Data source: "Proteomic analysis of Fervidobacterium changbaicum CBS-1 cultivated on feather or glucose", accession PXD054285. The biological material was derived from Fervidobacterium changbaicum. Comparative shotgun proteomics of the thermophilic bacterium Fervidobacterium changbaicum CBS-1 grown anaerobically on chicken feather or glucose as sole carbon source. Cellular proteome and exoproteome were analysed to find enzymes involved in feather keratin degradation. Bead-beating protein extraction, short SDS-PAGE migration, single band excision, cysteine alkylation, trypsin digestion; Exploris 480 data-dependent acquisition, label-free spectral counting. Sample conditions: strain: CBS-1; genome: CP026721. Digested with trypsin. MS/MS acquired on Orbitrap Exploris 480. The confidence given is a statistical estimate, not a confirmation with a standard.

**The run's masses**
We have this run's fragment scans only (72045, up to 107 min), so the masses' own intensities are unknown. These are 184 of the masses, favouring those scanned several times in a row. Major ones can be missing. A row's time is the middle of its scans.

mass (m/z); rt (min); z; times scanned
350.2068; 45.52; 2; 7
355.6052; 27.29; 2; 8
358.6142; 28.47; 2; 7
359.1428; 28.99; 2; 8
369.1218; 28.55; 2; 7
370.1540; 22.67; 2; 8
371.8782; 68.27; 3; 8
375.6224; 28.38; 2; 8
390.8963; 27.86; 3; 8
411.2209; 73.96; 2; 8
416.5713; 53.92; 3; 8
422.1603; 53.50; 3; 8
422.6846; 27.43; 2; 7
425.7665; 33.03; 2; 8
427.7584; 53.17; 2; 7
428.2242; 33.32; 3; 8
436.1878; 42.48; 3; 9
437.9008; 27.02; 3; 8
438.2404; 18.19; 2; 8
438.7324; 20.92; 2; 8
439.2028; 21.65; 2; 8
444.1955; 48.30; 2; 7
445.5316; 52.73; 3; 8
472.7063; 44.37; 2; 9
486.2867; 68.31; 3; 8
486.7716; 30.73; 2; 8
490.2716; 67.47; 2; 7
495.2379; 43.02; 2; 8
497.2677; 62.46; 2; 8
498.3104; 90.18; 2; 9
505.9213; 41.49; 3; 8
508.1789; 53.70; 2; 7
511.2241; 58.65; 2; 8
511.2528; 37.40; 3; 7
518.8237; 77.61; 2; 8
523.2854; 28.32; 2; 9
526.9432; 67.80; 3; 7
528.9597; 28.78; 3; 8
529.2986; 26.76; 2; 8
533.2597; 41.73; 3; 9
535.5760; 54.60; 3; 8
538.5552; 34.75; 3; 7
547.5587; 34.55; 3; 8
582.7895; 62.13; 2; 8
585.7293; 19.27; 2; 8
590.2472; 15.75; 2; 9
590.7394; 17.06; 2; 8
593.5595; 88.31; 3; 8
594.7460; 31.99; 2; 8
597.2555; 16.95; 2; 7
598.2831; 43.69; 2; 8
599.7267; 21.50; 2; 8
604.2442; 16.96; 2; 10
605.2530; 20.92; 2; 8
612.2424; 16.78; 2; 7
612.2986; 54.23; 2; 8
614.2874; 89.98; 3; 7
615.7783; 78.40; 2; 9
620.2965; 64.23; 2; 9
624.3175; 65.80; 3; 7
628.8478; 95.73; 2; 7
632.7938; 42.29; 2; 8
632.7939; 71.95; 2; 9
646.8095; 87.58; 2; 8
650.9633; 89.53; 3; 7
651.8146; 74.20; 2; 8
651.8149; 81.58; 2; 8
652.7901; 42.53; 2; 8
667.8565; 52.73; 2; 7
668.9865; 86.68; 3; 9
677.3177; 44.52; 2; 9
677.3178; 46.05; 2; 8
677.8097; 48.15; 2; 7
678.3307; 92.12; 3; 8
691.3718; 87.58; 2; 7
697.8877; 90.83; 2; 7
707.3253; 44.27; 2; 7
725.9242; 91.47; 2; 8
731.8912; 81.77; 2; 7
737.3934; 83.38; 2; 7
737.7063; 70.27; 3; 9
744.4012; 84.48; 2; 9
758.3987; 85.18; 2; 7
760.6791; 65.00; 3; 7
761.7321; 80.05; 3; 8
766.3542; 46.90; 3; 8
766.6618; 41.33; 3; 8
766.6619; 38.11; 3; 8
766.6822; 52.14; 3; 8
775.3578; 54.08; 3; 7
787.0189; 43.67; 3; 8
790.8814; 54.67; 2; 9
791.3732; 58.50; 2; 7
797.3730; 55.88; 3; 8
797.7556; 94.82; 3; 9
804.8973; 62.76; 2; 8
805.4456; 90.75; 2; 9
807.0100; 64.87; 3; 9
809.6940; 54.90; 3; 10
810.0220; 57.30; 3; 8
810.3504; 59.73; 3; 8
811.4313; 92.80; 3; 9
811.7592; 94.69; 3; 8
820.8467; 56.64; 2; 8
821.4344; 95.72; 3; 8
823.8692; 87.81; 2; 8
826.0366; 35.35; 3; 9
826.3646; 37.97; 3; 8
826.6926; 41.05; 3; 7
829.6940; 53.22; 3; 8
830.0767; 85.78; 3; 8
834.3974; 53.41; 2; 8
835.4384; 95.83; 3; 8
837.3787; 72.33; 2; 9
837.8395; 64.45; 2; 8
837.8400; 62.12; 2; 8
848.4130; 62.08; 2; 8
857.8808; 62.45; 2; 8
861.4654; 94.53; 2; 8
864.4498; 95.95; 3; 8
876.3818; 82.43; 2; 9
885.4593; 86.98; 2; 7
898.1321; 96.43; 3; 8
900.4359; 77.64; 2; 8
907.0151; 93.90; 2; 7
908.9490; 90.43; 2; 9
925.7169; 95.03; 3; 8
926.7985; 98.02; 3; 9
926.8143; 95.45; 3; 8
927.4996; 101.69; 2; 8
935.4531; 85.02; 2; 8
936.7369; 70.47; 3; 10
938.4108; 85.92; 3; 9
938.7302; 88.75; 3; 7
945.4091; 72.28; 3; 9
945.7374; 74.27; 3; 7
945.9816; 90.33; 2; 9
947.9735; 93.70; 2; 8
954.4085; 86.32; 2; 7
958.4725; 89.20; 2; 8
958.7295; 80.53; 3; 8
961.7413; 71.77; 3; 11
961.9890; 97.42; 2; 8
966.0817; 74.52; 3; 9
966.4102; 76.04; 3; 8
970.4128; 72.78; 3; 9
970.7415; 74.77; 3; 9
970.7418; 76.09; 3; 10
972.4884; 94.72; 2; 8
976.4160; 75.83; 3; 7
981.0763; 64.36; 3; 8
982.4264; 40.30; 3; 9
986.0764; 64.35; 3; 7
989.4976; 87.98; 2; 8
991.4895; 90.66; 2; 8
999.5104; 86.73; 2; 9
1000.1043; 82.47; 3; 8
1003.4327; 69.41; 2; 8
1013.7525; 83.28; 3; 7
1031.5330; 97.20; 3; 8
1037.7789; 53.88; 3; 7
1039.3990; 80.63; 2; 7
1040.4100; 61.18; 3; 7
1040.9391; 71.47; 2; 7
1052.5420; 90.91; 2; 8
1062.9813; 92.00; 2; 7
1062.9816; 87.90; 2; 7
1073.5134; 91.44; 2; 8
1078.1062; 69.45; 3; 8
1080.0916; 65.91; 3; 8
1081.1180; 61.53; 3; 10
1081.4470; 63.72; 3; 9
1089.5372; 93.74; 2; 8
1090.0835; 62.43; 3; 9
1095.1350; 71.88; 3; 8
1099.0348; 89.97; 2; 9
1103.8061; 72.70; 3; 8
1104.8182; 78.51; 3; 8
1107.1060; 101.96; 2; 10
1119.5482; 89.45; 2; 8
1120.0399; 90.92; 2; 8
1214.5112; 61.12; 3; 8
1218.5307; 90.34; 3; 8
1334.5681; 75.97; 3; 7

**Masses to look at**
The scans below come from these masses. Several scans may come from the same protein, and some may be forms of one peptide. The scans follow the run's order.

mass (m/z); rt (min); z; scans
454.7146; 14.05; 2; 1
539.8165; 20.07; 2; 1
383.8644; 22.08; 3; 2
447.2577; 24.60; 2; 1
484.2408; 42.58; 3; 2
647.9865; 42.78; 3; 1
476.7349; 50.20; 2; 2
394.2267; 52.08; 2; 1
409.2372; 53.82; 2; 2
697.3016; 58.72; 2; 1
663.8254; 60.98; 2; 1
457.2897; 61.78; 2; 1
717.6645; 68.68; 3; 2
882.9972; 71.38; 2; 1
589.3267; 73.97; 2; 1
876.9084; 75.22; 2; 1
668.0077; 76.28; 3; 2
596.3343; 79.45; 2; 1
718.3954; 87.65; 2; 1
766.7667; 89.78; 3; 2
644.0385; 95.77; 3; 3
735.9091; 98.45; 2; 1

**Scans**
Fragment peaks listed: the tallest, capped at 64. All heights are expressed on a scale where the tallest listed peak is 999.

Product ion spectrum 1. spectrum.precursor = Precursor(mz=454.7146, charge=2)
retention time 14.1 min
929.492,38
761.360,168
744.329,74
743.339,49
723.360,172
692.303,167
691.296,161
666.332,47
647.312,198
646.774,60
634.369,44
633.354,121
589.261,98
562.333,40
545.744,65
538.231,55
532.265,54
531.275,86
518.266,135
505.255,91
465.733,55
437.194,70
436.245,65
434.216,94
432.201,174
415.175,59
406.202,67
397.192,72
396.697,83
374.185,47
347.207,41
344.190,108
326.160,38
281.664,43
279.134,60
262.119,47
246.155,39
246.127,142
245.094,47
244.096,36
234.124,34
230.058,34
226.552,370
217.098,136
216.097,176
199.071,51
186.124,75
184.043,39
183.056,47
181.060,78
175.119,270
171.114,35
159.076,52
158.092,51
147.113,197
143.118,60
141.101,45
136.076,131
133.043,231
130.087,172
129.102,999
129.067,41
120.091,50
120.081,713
Proposed sequence: FNEGNTAR
Est. probability: 99%
Alternatives: none
Peak annotations:
120.081	F immonium
158.092	y1-NH3
175.119	y1
234.124	a2
245.094	b2-NH3
246.155	y2
262.119	b2
347.207	y3
518.266	y5
647.312	y6
743.339	y7-H2O
744.329	y7-NH3
761.360	y7

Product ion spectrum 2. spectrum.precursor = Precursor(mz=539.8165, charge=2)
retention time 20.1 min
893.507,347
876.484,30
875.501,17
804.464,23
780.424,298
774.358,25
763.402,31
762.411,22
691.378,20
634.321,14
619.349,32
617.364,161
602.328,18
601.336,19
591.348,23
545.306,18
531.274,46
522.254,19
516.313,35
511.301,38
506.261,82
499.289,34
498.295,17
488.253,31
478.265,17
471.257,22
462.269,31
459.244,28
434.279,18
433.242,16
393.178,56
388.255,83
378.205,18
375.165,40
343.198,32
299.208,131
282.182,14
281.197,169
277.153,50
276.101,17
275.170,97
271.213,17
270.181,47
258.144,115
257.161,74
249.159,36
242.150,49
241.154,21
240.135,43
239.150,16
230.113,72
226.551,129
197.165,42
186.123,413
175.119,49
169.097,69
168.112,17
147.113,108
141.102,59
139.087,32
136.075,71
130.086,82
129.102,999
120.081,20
Proposed sequence: GKLYTQIQK
Est. probability: 99%
Alternatives: none
Peak annotations:
129.102	y1-H2O
130.086	y1-NH3
136.075	Y immonium
147.113	y1
168.112	b2-H2O
169.097	b2-NH3
186.123	b2
230.113	int TQ
242.150	int QI
249.159	int LY-CO
257.161	y2-H2O
258.144	y2-NH3
271.213	a3
275.170	y2
277.153	int LY
281.197	b3-H2O
282.182	b3-NH3
299.208	b3
343.198	int TQI
375.165	int YTQ-H2O
378.205	int LYT
388.255	y3
393.178	int YTQ
434.279	a4
462.269	b4
471.257	int TQIQ
499.289	y4-NH3
506.261	int LYTQ
511.301	y8^2
516.313	y4
545.306	b5-H2O
617.364	y5
691.378	b6
762.411	y6-H2O
763.402	y6-NH3
780.424	y6
804.464	b7
875.501	y7-H2O
876.484	y7-NH3
893.507	y7

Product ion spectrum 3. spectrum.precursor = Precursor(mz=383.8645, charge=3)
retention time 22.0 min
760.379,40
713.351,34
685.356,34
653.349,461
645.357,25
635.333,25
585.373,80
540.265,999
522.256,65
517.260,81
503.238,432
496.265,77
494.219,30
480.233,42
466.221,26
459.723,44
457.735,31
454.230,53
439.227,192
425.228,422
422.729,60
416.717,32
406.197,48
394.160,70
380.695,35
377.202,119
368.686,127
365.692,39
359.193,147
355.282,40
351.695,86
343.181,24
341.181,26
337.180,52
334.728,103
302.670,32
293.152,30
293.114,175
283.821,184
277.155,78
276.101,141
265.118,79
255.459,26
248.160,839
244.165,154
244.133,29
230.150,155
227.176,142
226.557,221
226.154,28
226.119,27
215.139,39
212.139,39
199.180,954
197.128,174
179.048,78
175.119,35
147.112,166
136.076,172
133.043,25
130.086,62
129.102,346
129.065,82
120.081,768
Proposed sequence: EIFDKSGEPK
Est. probability: 90%
Alternatives: none
Peak annotations:
120.081	F immonium
129.102	y1-H2O
130.086	y1-NH3
147.112	y1
215.139	a2
226.154	y2-H2O
244.165	y2
380.695	y7^2
454.230	y8^2
517.260	y5
645.357	y6
760.379	y7

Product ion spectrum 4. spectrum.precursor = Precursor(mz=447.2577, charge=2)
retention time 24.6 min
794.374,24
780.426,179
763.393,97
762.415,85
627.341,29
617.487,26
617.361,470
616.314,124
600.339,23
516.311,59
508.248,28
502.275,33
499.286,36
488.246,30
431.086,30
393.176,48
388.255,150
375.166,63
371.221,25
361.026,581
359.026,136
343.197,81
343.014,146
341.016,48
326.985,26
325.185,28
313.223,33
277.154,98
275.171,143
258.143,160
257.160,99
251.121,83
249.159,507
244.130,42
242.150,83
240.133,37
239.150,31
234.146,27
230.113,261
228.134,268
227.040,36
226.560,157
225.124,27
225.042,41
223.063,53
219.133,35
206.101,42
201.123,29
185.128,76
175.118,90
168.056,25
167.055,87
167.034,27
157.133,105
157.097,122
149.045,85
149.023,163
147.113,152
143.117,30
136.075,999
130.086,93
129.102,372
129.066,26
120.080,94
Against scan 2, the neutral mass is about 185.12 Da lighter. Shared peaks include scan 2's y1, y2, y3, y4, y5 and y6. Moved by the same mass: scan 2's b4 to 277.154 (b2 here).
Proposed sequence: LYTQIQK
Est. probability: 99%
Alternatives: none
Peak annotations:
129.102	y1-H2O
130.086	y1-NH3
136.075	Y immonium
147.113	y1
230.113	int TQ
242.150	int QI
249.159	a2
257.160	y2-H2O
258.143	y2-NH3
275.171	y2
277.154	b2
325.185	int TQI-H2O
343.197	int TQI
375.166	int YTQ-H2O
388.255	y3
393.176	int YTQ
488.246	b4-H2O
499.286	y4-NH3
516.311	y4
600.339	y5-NH3
617.361	y5
762.415	y6-H2O
763.393	y6-NH3
780.426	y6

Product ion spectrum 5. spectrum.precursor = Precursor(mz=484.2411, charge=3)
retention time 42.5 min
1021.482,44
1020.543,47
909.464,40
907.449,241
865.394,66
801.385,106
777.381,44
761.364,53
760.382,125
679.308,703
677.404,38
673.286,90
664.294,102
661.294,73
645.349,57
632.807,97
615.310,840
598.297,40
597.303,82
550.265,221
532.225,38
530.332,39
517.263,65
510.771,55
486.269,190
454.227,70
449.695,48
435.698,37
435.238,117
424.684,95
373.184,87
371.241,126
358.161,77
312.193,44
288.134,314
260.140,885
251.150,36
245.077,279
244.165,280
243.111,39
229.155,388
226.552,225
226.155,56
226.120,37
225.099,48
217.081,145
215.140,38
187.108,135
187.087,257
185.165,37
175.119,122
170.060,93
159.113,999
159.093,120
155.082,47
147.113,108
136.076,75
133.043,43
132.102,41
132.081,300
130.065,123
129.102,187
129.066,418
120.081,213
Relative to scan 3, the neutral mass is about 301.13 Da heavier. The peaks in common include that scan's y1, y2, y5, y7 and y8^2.
Proposed sequence: SVDEIFDKSGEPK
Est. probability: 99%
Alternatives: none
Peak annotations:
120.081	F immonium
129.102	y1-H2O
147.113	y1
159.113	a2
187.108	b2
226.155	y2-H2O
244.165	y2
358.161	int DEI
454.227	y8^2
510.771	y9^2
517.263	y5
632.807	y11^2
760.382	y7
907.449	y8
1020.543	y9
1021.482	b9

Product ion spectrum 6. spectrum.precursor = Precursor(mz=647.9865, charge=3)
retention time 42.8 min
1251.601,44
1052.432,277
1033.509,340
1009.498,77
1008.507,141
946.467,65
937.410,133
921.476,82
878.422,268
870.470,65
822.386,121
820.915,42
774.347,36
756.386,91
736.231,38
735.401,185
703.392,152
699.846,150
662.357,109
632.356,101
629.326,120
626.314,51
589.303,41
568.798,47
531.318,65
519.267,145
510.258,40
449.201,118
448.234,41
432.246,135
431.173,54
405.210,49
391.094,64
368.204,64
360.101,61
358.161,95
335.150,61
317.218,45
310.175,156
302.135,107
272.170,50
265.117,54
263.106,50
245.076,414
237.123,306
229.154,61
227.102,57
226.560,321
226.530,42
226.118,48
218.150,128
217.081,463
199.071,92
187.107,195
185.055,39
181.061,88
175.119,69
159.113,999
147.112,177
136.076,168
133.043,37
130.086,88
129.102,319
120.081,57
Compared with scan 5, the neutral mass is about 491.24 Da heavier. Shared peaks include scan 5's b2 and y1. Shifted by that mass, divided by the ion's charge: that scan's y2 to 735.401 (y6 here), y5 to 1008.507 (y9 here), y7 to 1251.601 (y11 here), y8^2 to 699.846 (y12^2 here), y9^2 to 756.386 (y13^2 here).
Proposed sequence: SVDEIFDKSGEPKAEYK
Est. probability: 99%
Alternatives: none
Peak annotations:
120.081	F immonium
129.102	y1-H2O
130.086	y1-NH3
136.076	Y immonium
147.112	y1
159.113	a2
187.107	b2
302.135	b3
310.175	y2
358.161	int DEI
368.204	y6^2
431.173	b4
510.258	y4
568.798	y10^2
626.314	y11^2
699.846	y12^2
735.401	y6
756.386	y13^2
820.915	y14^2
878.422	y15^2
921.476	y8
1008.507	y9
1251.601	y11

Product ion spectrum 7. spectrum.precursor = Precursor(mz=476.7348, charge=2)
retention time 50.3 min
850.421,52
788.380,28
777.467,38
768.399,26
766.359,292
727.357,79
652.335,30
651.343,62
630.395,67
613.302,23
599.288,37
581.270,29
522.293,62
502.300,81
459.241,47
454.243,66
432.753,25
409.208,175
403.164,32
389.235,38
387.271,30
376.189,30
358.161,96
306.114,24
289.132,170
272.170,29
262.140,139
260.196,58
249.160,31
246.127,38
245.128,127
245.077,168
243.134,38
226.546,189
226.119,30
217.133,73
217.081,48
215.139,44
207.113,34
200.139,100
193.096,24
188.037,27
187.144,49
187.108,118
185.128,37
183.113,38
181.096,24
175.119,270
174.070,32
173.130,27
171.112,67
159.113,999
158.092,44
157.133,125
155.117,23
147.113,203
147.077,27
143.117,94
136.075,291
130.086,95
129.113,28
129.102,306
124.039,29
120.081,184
Compared with scan 5, this peptide measures about 498.25 Da lighter. Recurring here: that scan's b2 and y1. Shifted by that mass: that scan's y7 to 262.140 (y2 here), y8 to 409.208 (y3 here), y9 to 522.293 (y4 here).
Proposed sequence: SVDEIFDK
Est. probability: 99%
Alternatives: none
Peak annotations:
120.081	F immonium
129.102	y1-H2O
130.086	y1-NH3
147.113	y1
159.113	a2
187.108	b2
262.140	y2
358.161	int DEI
376.189	int IFD
409.208	y3
522.293	y4
766.359	y6

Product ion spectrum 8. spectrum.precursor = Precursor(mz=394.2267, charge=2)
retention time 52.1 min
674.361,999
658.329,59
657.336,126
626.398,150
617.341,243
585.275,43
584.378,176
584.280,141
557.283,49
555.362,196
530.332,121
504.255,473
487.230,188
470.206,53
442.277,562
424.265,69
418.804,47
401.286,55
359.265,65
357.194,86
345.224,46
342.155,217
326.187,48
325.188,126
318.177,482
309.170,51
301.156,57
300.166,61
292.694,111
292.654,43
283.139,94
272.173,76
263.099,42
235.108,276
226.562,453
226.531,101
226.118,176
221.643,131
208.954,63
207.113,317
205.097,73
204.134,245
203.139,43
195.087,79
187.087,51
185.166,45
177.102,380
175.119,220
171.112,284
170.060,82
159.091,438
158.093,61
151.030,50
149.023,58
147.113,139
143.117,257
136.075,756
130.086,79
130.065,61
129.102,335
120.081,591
Proposed sequence: LGLWNGK
Est. probability: 99%
Alternatives: none
Peak annotations:
129.102	y1-H2O
130.086	y1-NH3
143.117	a2
147.113	y1
159.091	W immonium
171.112	b2
204.134	y2
300.166	y3-H2O
309.170	y5^2
318.177	y3
357.194	int GLW
487.230	y4-NH3
504.255	y4
617.341	y5
657.336	y6-NH3
674.361	y6

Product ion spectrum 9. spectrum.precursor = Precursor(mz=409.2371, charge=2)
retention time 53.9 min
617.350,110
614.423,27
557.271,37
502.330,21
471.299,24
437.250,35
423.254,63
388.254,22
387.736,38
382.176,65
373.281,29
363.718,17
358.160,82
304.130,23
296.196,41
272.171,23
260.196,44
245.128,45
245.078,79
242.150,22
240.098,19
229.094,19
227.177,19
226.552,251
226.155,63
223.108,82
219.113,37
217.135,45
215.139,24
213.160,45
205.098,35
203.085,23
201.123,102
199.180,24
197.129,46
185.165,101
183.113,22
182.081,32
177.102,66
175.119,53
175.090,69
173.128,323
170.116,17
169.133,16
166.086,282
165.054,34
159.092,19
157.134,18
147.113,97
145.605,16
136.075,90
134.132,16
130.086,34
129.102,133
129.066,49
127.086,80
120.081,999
Proposed sequence: SLDELIK
Est. probability: 90%
Alternatives: none
Peak annotations:
129.102	y1-H2O
130.086	y1-NH3
147.113	y1
173.128	a2
183.113	b2-H2O
201.123	b2
260.196	y2
373.281	y3
617.350	y5

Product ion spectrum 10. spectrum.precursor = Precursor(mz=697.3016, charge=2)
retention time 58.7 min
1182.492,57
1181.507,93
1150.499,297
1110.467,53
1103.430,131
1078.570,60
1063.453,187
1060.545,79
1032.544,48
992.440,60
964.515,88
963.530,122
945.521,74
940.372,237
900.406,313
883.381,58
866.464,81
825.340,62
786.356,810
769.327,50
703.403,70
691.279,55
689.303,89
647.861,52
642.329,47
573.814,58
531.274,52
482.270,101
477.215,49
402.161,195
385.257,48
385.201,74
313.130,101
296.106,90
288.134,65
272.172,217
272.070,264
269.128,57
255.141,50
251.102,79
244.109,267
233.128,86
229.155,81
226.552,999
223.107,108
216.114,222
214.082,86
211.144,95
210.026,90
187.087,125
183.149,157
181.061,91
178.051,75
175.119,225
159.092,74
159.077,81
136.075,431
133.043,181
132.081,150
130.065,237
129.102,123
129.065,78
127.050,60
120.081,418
Proposed sequence: GWSYNPMRPGND
Est. probability: 99%
Alternatives: none
Peak annotations:
136.075	Y immonium
159.092	W immonium
216.114	a2
244.109	b2
313.130	b3-H2O
385.201	int PMR
402.161	y4
689.303	y6
769.327	y7-NH3
786.356	y7
883.381	y8-NH3
900.406	y8
992.440	b8
1063.453	y9
1150.499	y10

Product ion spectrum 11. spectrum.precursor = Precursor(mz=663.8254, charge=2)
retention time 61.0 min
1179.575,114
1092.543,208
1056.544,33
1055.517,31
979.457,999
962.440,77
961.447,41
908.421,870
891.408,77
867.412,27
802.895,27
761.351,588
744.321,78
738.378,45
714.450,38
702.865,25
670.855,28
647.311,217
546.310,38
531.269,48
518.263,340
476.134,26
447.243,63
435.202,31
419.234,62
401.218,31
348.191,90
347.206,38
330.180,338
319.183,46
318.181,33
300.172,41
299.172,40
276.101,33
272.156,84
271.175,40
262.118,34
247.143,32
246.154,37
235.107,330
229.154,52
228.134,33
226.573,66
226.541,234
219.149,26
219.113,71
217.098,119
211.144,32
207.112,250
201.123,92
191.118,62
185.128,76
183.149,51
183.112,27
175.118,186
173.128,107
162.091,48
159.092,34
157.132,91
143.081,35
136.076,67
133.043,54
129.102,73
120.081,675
Against scan 1, the neutral mass is about 418.22 Da heavier. Shared peaks include scan 1's y1, y2, y3, y5, y6 and y7.
Proposed sequence: FSIAFNEGNTAR
Est. probability: 99%
Alternatives: none
Peak annotations:
120.081	F immonium
157.132	int IA-CO
173.128	int SI-CO
175.118	y1
183.112	int SI-H2O
185.128	int IA
191.118	int AF-CO
201.123	int SI
207.112	a2
217.098	b2-H2O
219.113	int AF
235.107	b2
246.154	y2
262.118	int FN
330.180	b3-H2O
347.206	y3
348.191	b3
401.218	b4-H2O
518.263	y5
647.311	y6
744.321	y7-NH3
761.351	y7
908.421	y8
961.447	y9-H2O
962.440	b9-H2O
979.457	y9
1092.543	y10
1179.575	y11

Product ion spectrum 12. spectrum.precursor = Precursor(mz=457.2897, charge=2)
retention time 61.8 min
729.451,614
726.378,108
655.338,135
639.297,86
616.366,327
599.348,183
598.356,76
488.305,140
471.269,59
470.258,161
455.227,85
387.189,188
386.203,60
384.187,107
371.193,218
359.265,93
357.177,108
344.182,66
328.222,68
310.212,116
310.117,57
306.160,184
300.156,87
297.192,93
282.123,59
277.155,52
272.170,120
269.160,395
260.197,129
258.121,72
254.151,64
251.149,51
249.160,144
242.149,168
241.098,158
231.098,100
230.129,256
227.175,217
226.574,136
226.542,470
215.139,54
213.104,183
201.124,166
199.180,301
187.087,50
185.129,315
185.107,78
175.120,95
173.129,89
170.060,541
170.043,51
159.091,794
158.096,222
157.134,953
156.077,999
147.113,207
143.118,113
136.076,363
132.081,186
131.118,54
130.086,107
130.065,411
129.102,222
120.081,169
Proposed sequence: ALIQEVLK
Est. probability: 99%
Alternatives: none
Peak annotations:
129.102	y1-H2O
130.086	y1-NH3
147.113	y1
157.134	a2
185.129	b2
260.197	y2
357.177	int QEV
359.265	y3
371.193	int IQE
470.258	int IQEV
488.305	y4
598.356	y5-H2O
616.366	y5
729.451	y6

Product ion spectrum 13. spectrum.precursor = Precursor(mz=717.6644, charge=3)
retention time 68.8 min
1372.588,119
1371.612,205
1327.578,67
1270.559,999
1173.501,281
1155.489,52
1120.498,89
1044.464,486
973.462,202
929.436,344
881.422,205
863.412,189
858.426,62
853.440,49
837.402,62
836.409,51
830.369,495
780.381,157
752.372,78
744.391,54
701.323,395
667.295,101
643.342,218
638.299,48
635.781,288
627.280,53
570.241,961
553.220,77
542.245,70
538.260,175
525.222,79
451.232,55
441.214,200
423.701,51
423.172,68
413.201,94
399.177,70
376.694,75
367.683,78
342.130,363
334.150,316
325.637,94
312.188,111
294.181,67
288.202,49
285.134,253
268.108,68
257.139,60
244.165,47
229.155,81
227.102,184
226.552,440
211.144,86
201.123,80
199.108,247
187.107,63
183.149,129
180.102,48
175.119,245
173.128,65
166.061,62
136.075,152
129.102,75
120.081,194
Proposed sequence: FHNGNPLTPEDVEYSFER
Est. probability: 99%
Alternatives: none
Peak annotations:
120.081	F immonium
136.075	Y immonium
175.119	y1
183.149	int PL-CO
199.108	int TP
211.144	int PL
227.102	int PE
257.139	a2
285.134	b2
325.637	b6-NH3^2
334.150	b6^2
342.130	int PED
399.177	b3
423.172	int HNGN
441.214	b8^2
451.232	y3
538.260	y4
542.245	a5
553.220	b5-NH3
570.241	b5
635.781	y10^2
667.295	b6
701.323	y5
780.381	b7
830.369	y6
863.412	b8-H2O
881.422	b8
929.436	y7
1044.464	y8
1155.489	y9-H2O
1173.501	y9
1270.559	y10
1371.612	y11

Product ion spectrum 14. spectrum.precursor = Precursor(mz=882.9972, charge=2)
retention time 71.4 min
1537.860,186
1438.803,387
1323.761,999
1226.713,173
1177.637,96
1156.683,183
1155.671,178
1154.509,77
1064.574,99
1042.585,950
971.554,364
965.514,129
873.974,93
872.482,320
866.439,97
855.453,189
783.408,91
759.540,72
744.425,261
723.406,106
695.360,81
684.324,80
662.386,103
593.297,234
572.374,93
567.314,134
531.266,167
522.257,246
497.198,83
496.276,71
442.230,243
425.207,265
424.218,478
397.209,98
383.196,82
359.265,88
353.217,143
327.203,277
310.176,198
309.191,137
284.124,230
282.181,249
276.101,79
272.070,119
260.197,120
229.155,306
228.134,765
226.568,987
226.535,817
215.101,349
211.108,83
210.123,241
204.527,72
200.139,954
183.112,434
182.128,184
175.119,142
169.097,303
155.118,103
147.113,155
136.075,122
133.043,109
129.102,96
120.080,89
Proposed sequence: QVVDPAIAVQGDNVVIK
Est. probability: 99%
Alternatives: none
Peak annotations:
129.102	y1-H2O
147.113	y1
169.097	int PA
200.139	a2
210.123	b2-H2O
211.108	b2-NH3
215.101	int VD
228.134	b2
260.197	y2
282.181	int PAI
284.124	int DPA
309.191	b3-H2O
310.176	b3-NH3
327.203	b3
353.217	int PAIA
359.265	y3
397.209	int DPAI
424.218	b4-H2O
425.207	b4-NH3
442.230	b4
522.257	b5-NH3
572.374	y5
593.297	b6-NH3
662.386	y13^2
723.406	b7
744.425	y7
855.453	y8-NH3
872.482	y8
971.554	y9
1042.585	y10
1155.671	y11
1156.683	y11 13C
1226.713	y12
1323.761	y13
1438.803	y14
1537.860	y15

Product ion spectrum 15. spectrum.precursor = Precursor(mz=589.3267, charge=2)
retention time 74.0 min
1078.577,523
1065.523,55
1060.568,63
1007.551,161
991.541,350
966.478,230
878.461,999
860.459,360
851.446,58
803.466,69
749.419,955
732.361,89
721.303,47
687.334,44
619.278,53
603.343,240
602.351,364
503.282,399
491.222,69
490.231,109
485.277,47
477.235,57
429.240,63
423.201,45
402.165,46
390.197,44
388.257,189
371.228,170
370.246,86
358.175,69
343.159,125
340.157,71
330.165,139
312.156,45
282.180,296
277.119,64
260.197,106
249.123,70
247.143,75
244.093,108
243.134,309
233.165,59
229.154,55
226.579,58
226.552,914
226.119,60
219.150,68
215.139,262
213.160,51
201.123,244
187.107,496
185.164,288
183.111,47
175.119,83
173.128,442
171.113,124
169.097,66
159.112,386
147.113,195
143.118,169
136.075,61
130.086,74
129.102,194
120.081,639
Proposed sequence: VSIEFVDQLK
Est. probability: 99%
Alternatives: none
Peak annotations:
120.081	F immonium
129.102	y1-H2O
130.086	y1-NH3
147.113	y1
159.112	a2
169.097	b2-H2O
173.128	int SI-CO
183.111	int SI-H2O
187.107	b2
201.123	int SI
215.139	int IE-CO
219.150	int FV-CO
243.134	int IE
244.093	int DQ
247.143	int FV
249.123	int EF-CO
260.197	y2
277.119	int EF
282.180	b3-H2O
312.156	int SIE-H2O
330.165	int SIE
343.159	int VDQ
370.246	y3-H2O
371.228	y3-NH3
388.257	y3
477.235	int SIEF
485.277	y4-H2O
490.231	int FVDQ
503.282	y4
602.351	y5
749.419	y6
860.459	y7-H2O
878.461	y7
991.541	y8
1060.568	y9-H2O
1078.577	y9

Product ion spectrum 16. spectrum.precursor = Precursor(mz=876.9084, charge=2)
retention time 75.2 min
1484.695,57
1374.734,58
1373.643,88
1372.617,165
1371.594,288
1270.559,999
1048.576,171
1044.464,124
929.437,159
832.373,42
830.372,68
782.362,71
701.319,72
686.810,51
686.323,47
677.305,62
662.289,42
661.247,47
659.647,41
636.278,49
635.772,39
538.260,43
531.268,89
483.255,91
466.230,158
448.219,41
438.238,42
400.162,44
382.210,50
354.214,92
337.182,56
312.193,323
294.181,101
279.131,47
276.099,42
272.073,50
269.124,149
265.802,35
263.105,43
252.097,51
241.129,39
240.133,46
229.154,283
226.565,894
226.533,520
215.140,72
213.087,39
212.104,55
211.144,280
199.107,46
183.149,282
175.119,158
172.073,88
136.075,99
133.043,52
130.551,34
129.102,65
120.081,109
Against scan 13, the neutral mass is about 398.17 Da lighter. Shared peaks include scan 13's y4, y5, y6, y7, y8, y10, y10^2 and y11. Moved by the same mass: that scan's b5 to 172.073 (b2 here), b6 to 269.124 (b3 here), b7 to 382.210 (b4 here), b8 to 483.255 (b5 here).
Proposed sequence: GNPLTPEDVEYSFER
Est. probability: 99%
Alternatives: none
Peak annotations:
120.081	F immonium
136.075	Y immonium
172.073	b2
175.119	y1
241.129	a3
252.097	b3-NH3
269.124	b3
294.181	int PLT-H2O
312.193	int PLT
354.214	a4
382.210	b4
466.230	b5-NH3
483.255	b5
538.260	y4
635.772	y10^2
636.278	y10^2 13C
677.305	y11-H2O^2
701.319	y5
782.362	y13-H2O^2
830.372	y6
929.437	y7
1044.464	y8
1270.559	y10
1371.594	y11
1484.695	y12

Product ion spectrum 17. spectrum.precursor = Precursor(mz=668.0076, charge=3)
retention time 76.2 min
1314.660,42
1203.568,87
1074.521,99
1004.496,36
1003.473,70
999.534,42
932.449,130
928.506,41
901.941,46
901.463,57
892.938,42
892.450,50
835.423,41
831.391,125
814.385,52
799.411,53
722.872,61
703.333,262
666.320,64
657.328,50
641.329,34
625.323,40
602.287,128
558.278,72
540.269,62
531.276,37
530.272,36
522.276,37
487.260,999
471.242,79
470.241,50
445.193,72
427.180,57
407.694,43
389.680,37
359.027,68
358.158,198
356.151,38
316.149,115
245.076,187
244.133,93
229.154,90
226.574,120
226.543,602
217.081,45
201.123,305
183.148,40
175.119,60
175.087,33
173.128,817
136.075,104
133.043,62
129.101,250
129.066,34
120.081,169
Proposed sequence: SLDELIKEAATQTDPQSR
Est. probability: 99%
Alternatives: none
Peak annotations:
173.128	a2
175.119	y1
201.123	b2
217.081	int TD
244.133	y4^2
245.076	int DE
316.149	b3
358.158	int LDE
407.694	y7-NH3^2
427.180	b4-H2O
445.193	b4
470.241	y4-NH3
471.242	int LDEL
487.260	y4
540.269	b5-H2O
558.278	b5
602.287	y5
641.329	b12-H2O^2
657.328	y12-H2O^2
666.320	y12^2
703.333	y6
722.872	y13^2
814.385	y7-NH3
831.391	y7
835.423	y15-NH3^2
892.450	y16-H2O^2
892.938	y16-NH3^2
901.463	y16^2
928.506	b8
932.449	y8
999.534	b9
1003.473	y9
1074.521	y10
1203.568	y11

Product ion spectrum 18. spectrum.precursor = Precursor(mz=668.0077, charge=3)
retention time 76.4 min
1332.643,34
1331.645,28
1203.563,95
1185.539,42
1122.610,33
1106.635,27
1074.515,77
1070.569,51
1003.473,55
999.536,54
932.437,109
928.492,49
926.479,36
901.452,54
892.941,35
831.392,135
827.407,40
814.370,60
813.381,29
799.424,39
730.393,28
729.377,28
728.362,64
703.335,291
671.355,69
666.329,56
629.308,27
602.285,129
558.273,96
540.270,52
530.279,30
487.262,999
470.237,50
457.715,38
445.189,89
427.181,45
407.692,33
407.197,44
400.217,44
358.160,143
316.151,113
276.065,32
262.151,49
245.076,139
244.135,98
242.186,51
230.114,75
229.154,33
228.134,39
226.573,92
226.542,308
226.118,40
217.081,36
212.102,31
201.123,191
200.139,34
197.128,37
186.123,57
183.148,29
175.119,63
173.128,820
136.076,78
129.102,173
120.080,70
The same precursor as scan 17 and at about the same time. Recurring here: that scan's y6, y7, y8, y9, y10, y11, y12^2 and y16^2.
Proposed sequence: SLDELIKEAATQTDPQSR
Est. probability: 99%
Alternatives: none
Peak annotations:
173.128	a2
175.119	y1
201.123	b2
212.102	int TQ-H2O
217.081	int TD
226.118	int PQ
230.114	int TQ
242.186	int IK
244.135	y4^2
245.076	int DE
262.151	y2
316.151	b3
358.160	int LDE
400.217	int KEAA
407.197	y7-H2O^2
407.692	y7-NH3^2
427.181	b4-H2O
445.189	b4
457.715	y8-H2O^2
470.237	y4-NH3
487.262	y4
530.279	a5
540.270	b5-H2O
558.273	b5
602.285	y5
666.329	y12^2
671.355	b6
703.335	y6
813.381	y7-H2O
814.370	y7-NH3
831.392	y7
892.941	y16-NH3^2
901.452	y16^2
928.492	b8
932.437	y8
999.536	b9
1003.473	y9
1070.569	b10
1074.515	y10
1185.539	y11-H2O
1203.563	y11
1331.645	y12
1332.643	y12 13C

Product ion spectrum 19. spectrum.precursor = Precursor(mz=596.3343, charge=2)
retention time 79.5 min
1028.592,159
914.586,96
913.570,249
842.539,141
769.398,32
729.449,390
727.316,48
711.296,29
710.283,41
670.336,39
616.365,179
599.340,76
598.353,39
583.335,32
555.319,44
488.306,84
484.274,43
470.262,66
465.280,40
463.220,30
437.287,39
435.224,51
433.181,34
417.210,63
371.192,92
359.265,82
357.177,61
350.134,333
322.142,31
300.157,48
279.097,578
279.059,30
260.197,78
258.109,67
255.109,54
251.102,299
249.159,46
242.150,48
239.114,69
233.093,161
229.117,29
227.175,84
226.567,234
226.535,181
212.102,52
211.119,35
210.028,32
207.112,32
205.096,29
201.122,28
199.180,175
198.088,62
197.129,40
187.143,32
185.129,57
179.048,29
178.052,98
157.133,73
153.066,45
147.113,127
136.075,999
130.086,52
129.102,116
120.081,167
Against scan 12, this peptide measures about 278.09 Da heavier. Recurring here: scan 12's y1, y2, y3, y4, y5 and y6. Shifted by that mass: scan 12's b2 to 463.220 (b4 here).
Proposed sequence: YDALIQEVLK
Est. probability: 99%
Alternatives: none
Peak annotations:
129.102	y1-H2O
130.086	y1-NH3
136.075	Y immonium
147.113	y1
157.133	int AL-CO
185.129	int AL
199.180	int LI-CO
201.122	int EV-CO
227.175	int LI
229.117	int EV
242.150	int IQ
251.102	a2
258.109	int QE
260.197	y2
279.097	b2
300.157	int DAL
322.142	a3
350.134	b3
357.177	int QEV
359.265	y3
371.192	int IQE
435.224	a4
463.220	b4
470.262	int IQEV
484.274	int LIQE
488.306	y4
598.353	y5-H2O
599.340	y5-NH3
616.365	y5
729.449	y6
842.539	y7
913.570	y8
1028.592	y9

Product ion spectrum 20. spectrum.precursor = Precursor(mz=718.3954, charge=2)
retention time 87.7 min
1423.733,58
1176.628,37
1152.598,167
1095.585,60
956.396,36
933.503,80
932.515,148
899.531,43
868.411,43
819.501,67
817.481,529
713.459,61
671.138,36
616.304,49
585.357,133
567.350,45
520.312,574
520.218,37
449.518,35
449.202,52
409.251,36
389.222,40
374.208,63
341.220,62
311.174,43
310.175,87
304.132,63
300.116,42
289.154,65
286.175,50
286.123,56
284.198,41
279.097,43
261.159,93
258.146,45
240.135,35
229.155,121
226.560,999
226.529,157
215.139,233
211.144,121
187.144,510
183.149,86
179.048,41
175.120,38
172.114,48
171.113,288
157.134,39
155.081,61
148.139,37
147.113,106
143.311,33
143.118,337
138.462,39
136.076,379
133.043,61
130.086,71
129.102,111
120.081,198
Proposed sequence: GLLGYDPSLPLYK
Est. probability: 99%
Alternatives: none
Peak annotations:
129.102	y1-H2O
130.086	y1-NH3
136.076	Y immonium
143.118	a2
147.113	y1
171.113	b2
284.198	b3
310.175	y2
341.220	b4
374.208	int PLY
409.251	y7^2
449.202	int LGYD
520.312	y4
817.481	y7
932.515	y8
1095.585	y9
1152.598	y10

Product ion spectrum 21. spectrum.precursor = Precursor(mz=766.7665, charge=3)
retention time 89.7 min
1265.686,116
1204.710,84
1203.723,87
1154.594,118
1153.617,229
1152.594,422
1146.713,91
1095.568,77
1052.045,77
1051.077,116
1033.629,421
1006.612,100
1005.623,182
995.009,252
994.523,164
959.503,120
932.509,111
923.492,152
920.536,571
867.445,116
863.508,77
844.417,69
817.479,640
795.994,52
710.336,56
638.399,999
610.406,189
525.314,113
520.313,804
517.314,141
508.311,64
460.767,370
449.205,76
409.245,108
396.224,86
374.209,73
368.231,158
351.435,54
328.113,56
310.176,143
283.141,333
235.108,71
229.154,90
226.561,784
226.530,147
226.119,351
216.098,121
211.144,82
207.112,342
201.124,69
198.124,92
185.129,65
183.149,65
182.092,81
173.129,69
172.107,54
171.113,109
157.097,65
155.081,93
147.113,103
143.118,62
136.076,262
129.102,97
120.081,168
Against scan 20, this peptide measures about 862.50 Da heavier. Recurring here: that scan's y1, y2, y4, y7, y7^2, y8, y9 and y10. Shifted by that mass: scan 20's b2 to 1033.629 (b10 here), b3 to 1146.713 (b11 here), b4 to 1203.723 (b12 here).
Proposed sequence: RVPTALPQGLLGYDPSLPLYK
Est. probability: 99%
Alternatives: none
Peak annotations:
129.102	y1-H2O
136.076	Y immonium
143.118	int GL-CO
147.113	y1
171.113	int GL
173.129	int SL-CO
183.149	int LP-CO
185.129	int AL
198.124	int PQ-CO
201.124	int SL
211.144	int LP
226.119	int PQ
283.141	int PQG
310.176	y2
368.231	b7^2
374.209	int PLY
396.224	int LPQG
409.245	y7^2
449.205	int LGYD
460.767	b9^2
508.311	b10-H2O^2
517.314	b10^2
520.313	y4
525.314	b5
610.406	a6
638.399	b6
817.479	y7
863.508	b8
920.536	b9
932.509	y8
1005.623	a10
1033.629	b10
1095.568	y9
1146.713	b11
1152.594	y10
1203.723	b12
1265.686	y11

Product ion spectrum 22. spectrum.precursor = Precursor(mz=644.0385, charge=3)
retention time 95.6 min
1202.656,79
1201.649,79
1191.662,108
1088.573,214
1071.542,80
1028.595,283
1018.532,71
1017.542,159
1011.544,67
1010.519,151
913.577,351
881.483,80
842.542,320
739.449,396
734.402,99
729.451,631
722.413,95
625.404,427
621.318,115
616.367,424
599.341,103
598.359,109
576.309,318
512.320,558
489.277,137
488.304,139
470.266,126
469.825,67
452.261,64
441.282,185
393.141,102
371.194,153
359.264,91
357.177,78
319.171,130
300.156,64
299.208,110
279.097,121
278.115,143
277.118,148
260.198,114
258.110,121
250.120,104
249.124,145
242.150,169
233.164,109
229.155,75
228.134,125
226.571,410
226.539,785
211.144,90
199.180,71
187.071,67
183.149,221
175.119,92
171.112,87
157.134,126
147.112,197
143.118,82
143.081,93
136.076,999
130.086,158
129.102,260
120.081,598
Compared with scan 19, this peptide measures about 738.44 Da heavier. The peaks in common include scan 19's y2, y3, y4, y5, y6, y7, y8 and y9. Moved by the same mass: scan 19's b2 to 1017.542 (b10 here), b3 to 1088.573 (b11 here), b4 to 1201.649 (b12 here).
Proposed sequence: KAVAAAINYDALIQEVLK
Est. probability: 99%
Alternatives: none
Peak annotations:
129.102	y1-H2O
130.086	y1-NH3
136.076	Y immonium
143.081	int AA
143.118	int AV-CO
147.112	y1
171.112	int AV
187.071	int DA
228.134	int IN
242.150	int IQ
250.120	int NY-CO
258.110	int QE
260.198	y2
278.115	int NY
279.097	int YD
299.208	b3
300.156	int DAL
357.177	int QEV
359.264	y3
371.194	int IQE
393.141	int NYD
441.282	b5
488.304	y4
512.320	b6
598.359	y5-H2O
599.341	y5-NH3
616.367	y5
625.404	b7
722.413	b8-NH3
729.451	y6
739.449	b8
842.542	y7
913.577	y8
1017.542	b10
1028.595	y9
1071.542	b11-NH3
1088.573	b11
1191.662	y10
1201.649	b12
1202.656	b12 13C

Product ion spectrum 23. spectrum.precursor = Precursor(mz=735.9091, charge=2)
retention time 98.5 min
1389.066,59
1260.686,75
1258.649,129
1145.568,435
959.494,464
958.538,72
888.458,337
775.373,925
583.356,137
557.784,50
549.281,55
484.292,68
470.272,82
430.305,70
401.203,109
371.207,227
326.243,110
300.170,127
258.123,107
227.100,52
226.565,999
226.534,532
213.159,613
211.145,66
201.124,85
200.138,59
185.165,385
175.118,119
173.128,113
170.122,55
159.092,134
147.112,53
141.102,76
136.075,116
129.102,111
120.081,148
Proposed sequence: VIIWAIPEWSTR
Est. probability: 99%
Alternatives: none
Peak annotations:
159.092	W immonium
175.118	y1
185.165	a2
211.145	int IP
213.159	b2
227.100	int PE
258.123	int WA
300.170	int IW
326.243	b3
371.207	int IWA
484.292	int IIWA
549.281	y4
583.356	b5
775.373	y6
888.458	y7
959.494	y8
1145.568	y9
1258.649	y10

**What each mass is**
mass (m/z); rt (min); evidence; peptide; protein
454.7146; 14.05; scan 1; FNEGNTAR; a variant or close relative of ABC transporter substrate-binding protein (A0ABX5QTY2)
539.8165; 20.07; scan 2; GKLYTQIQK; a variant or close relative of ABC transporter substrate-binding protein (A0ABX5QTY2)
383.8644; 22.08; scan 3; EIFDKSGEPK; ABC transporter substrate-binding protein (A0ABX5QTY2)
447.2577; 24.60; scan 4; LYTQIQK; a variant or close relative of ABC transporter substrate-binding protein (A0ABX5QTY2)
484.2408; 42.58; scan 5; SVDEIFDKSGEPK; ABC transporter substrate-binding protein (A0ABX5QTY2)
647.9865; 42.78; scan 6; SVDEIFDKSGEPKAEYK; ABC transporter substrate-binding protein (A0ABX5QTY2)
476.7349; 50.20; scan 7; SVDEIFDK; ABC transporter substrate-binding protein (A0ABX5QTY2)
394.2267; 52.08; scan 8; LGLWNGK; a variant or close relative of ABC transporter substrate-binding protein (A0ABX5QTY2)
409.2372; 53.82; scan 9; SLDELIK; a variant or close relative of ABC transporter substrate-binding protein (A0ABX5QTY2)
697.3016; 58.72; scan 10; GWSYNPMRPGND; a variant or close relative of ABC transporter substrate-binding protein (A0ABX5QTY2)
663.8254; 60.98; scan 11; FSIAFNEGNTAR; a variant or close relative of ABC transporter substrate-binding protein (A0ABX5QTY2)
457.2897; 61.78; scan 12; ALIQEVLK; a variant or close relative of ABC transporter substrate-binding protein (A0ABX5QTY2)
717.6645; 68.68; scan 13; FHNGNPLTPEDVEYSFER; ABC transporter substrate-binding protein (A0ABX5QTY2)
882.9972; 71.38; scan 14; QVVDPAIAVQGDNVVIK; a variant or close relative of ABC transporter substrate-binding protein (A0ABX5QTY2)
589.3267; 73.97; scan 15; VSIEFVDQLK; a variant or close relative of ABC transporter substrate-binding protein (A0ABX5QTY2)
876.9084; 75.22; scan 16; GNPLTPEDVEYSFER; ABC transporter substrate-binding protein (A0ABX5QTY2)
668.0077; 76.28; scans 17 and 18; SLDELIKEAATQTDPQSR; a variant or close relative of ABC transporter substrate-binding protein (A0ABX5QTY2)
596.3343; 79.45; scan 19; YDALIQEVLK; a variant or close relative of ABC transporter substrate-binding protein (A0ABX5QTY2)
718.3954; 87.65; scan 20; GLLGYDPSLPLYK; a variant or close relative of ABC transporter substrate-binding protein (A0ABX5QTY2)
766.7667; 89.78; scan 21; RVPTALPQGLLGYDPSLPLYK; a variant or close relative of ABC transporter substrate-binding protein (A0ABX5QTY2)
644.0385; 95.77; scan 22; KAVAAAINYDALIQEVLK; a variant or close relative of ABC transporter substrate-binding protein (A0ABX5QTY2)
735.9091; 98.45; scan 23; VIIWAIPEWSTR; a variant or close relative of ABC transporter substrate-binding protein (A0ABX5QTY2)

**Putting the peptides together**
- Scans 1, 2, 3, 4, 5, 6, 7, 8, 9, 10, 11, 12, 13, 14, 15, 16, 17, 18, 19, 20, 21, 22 and 23: 22 peptides of ABC transporter substrate-binding protein (CBS1_09695, A0ABX5QTY2) or of its close relatives.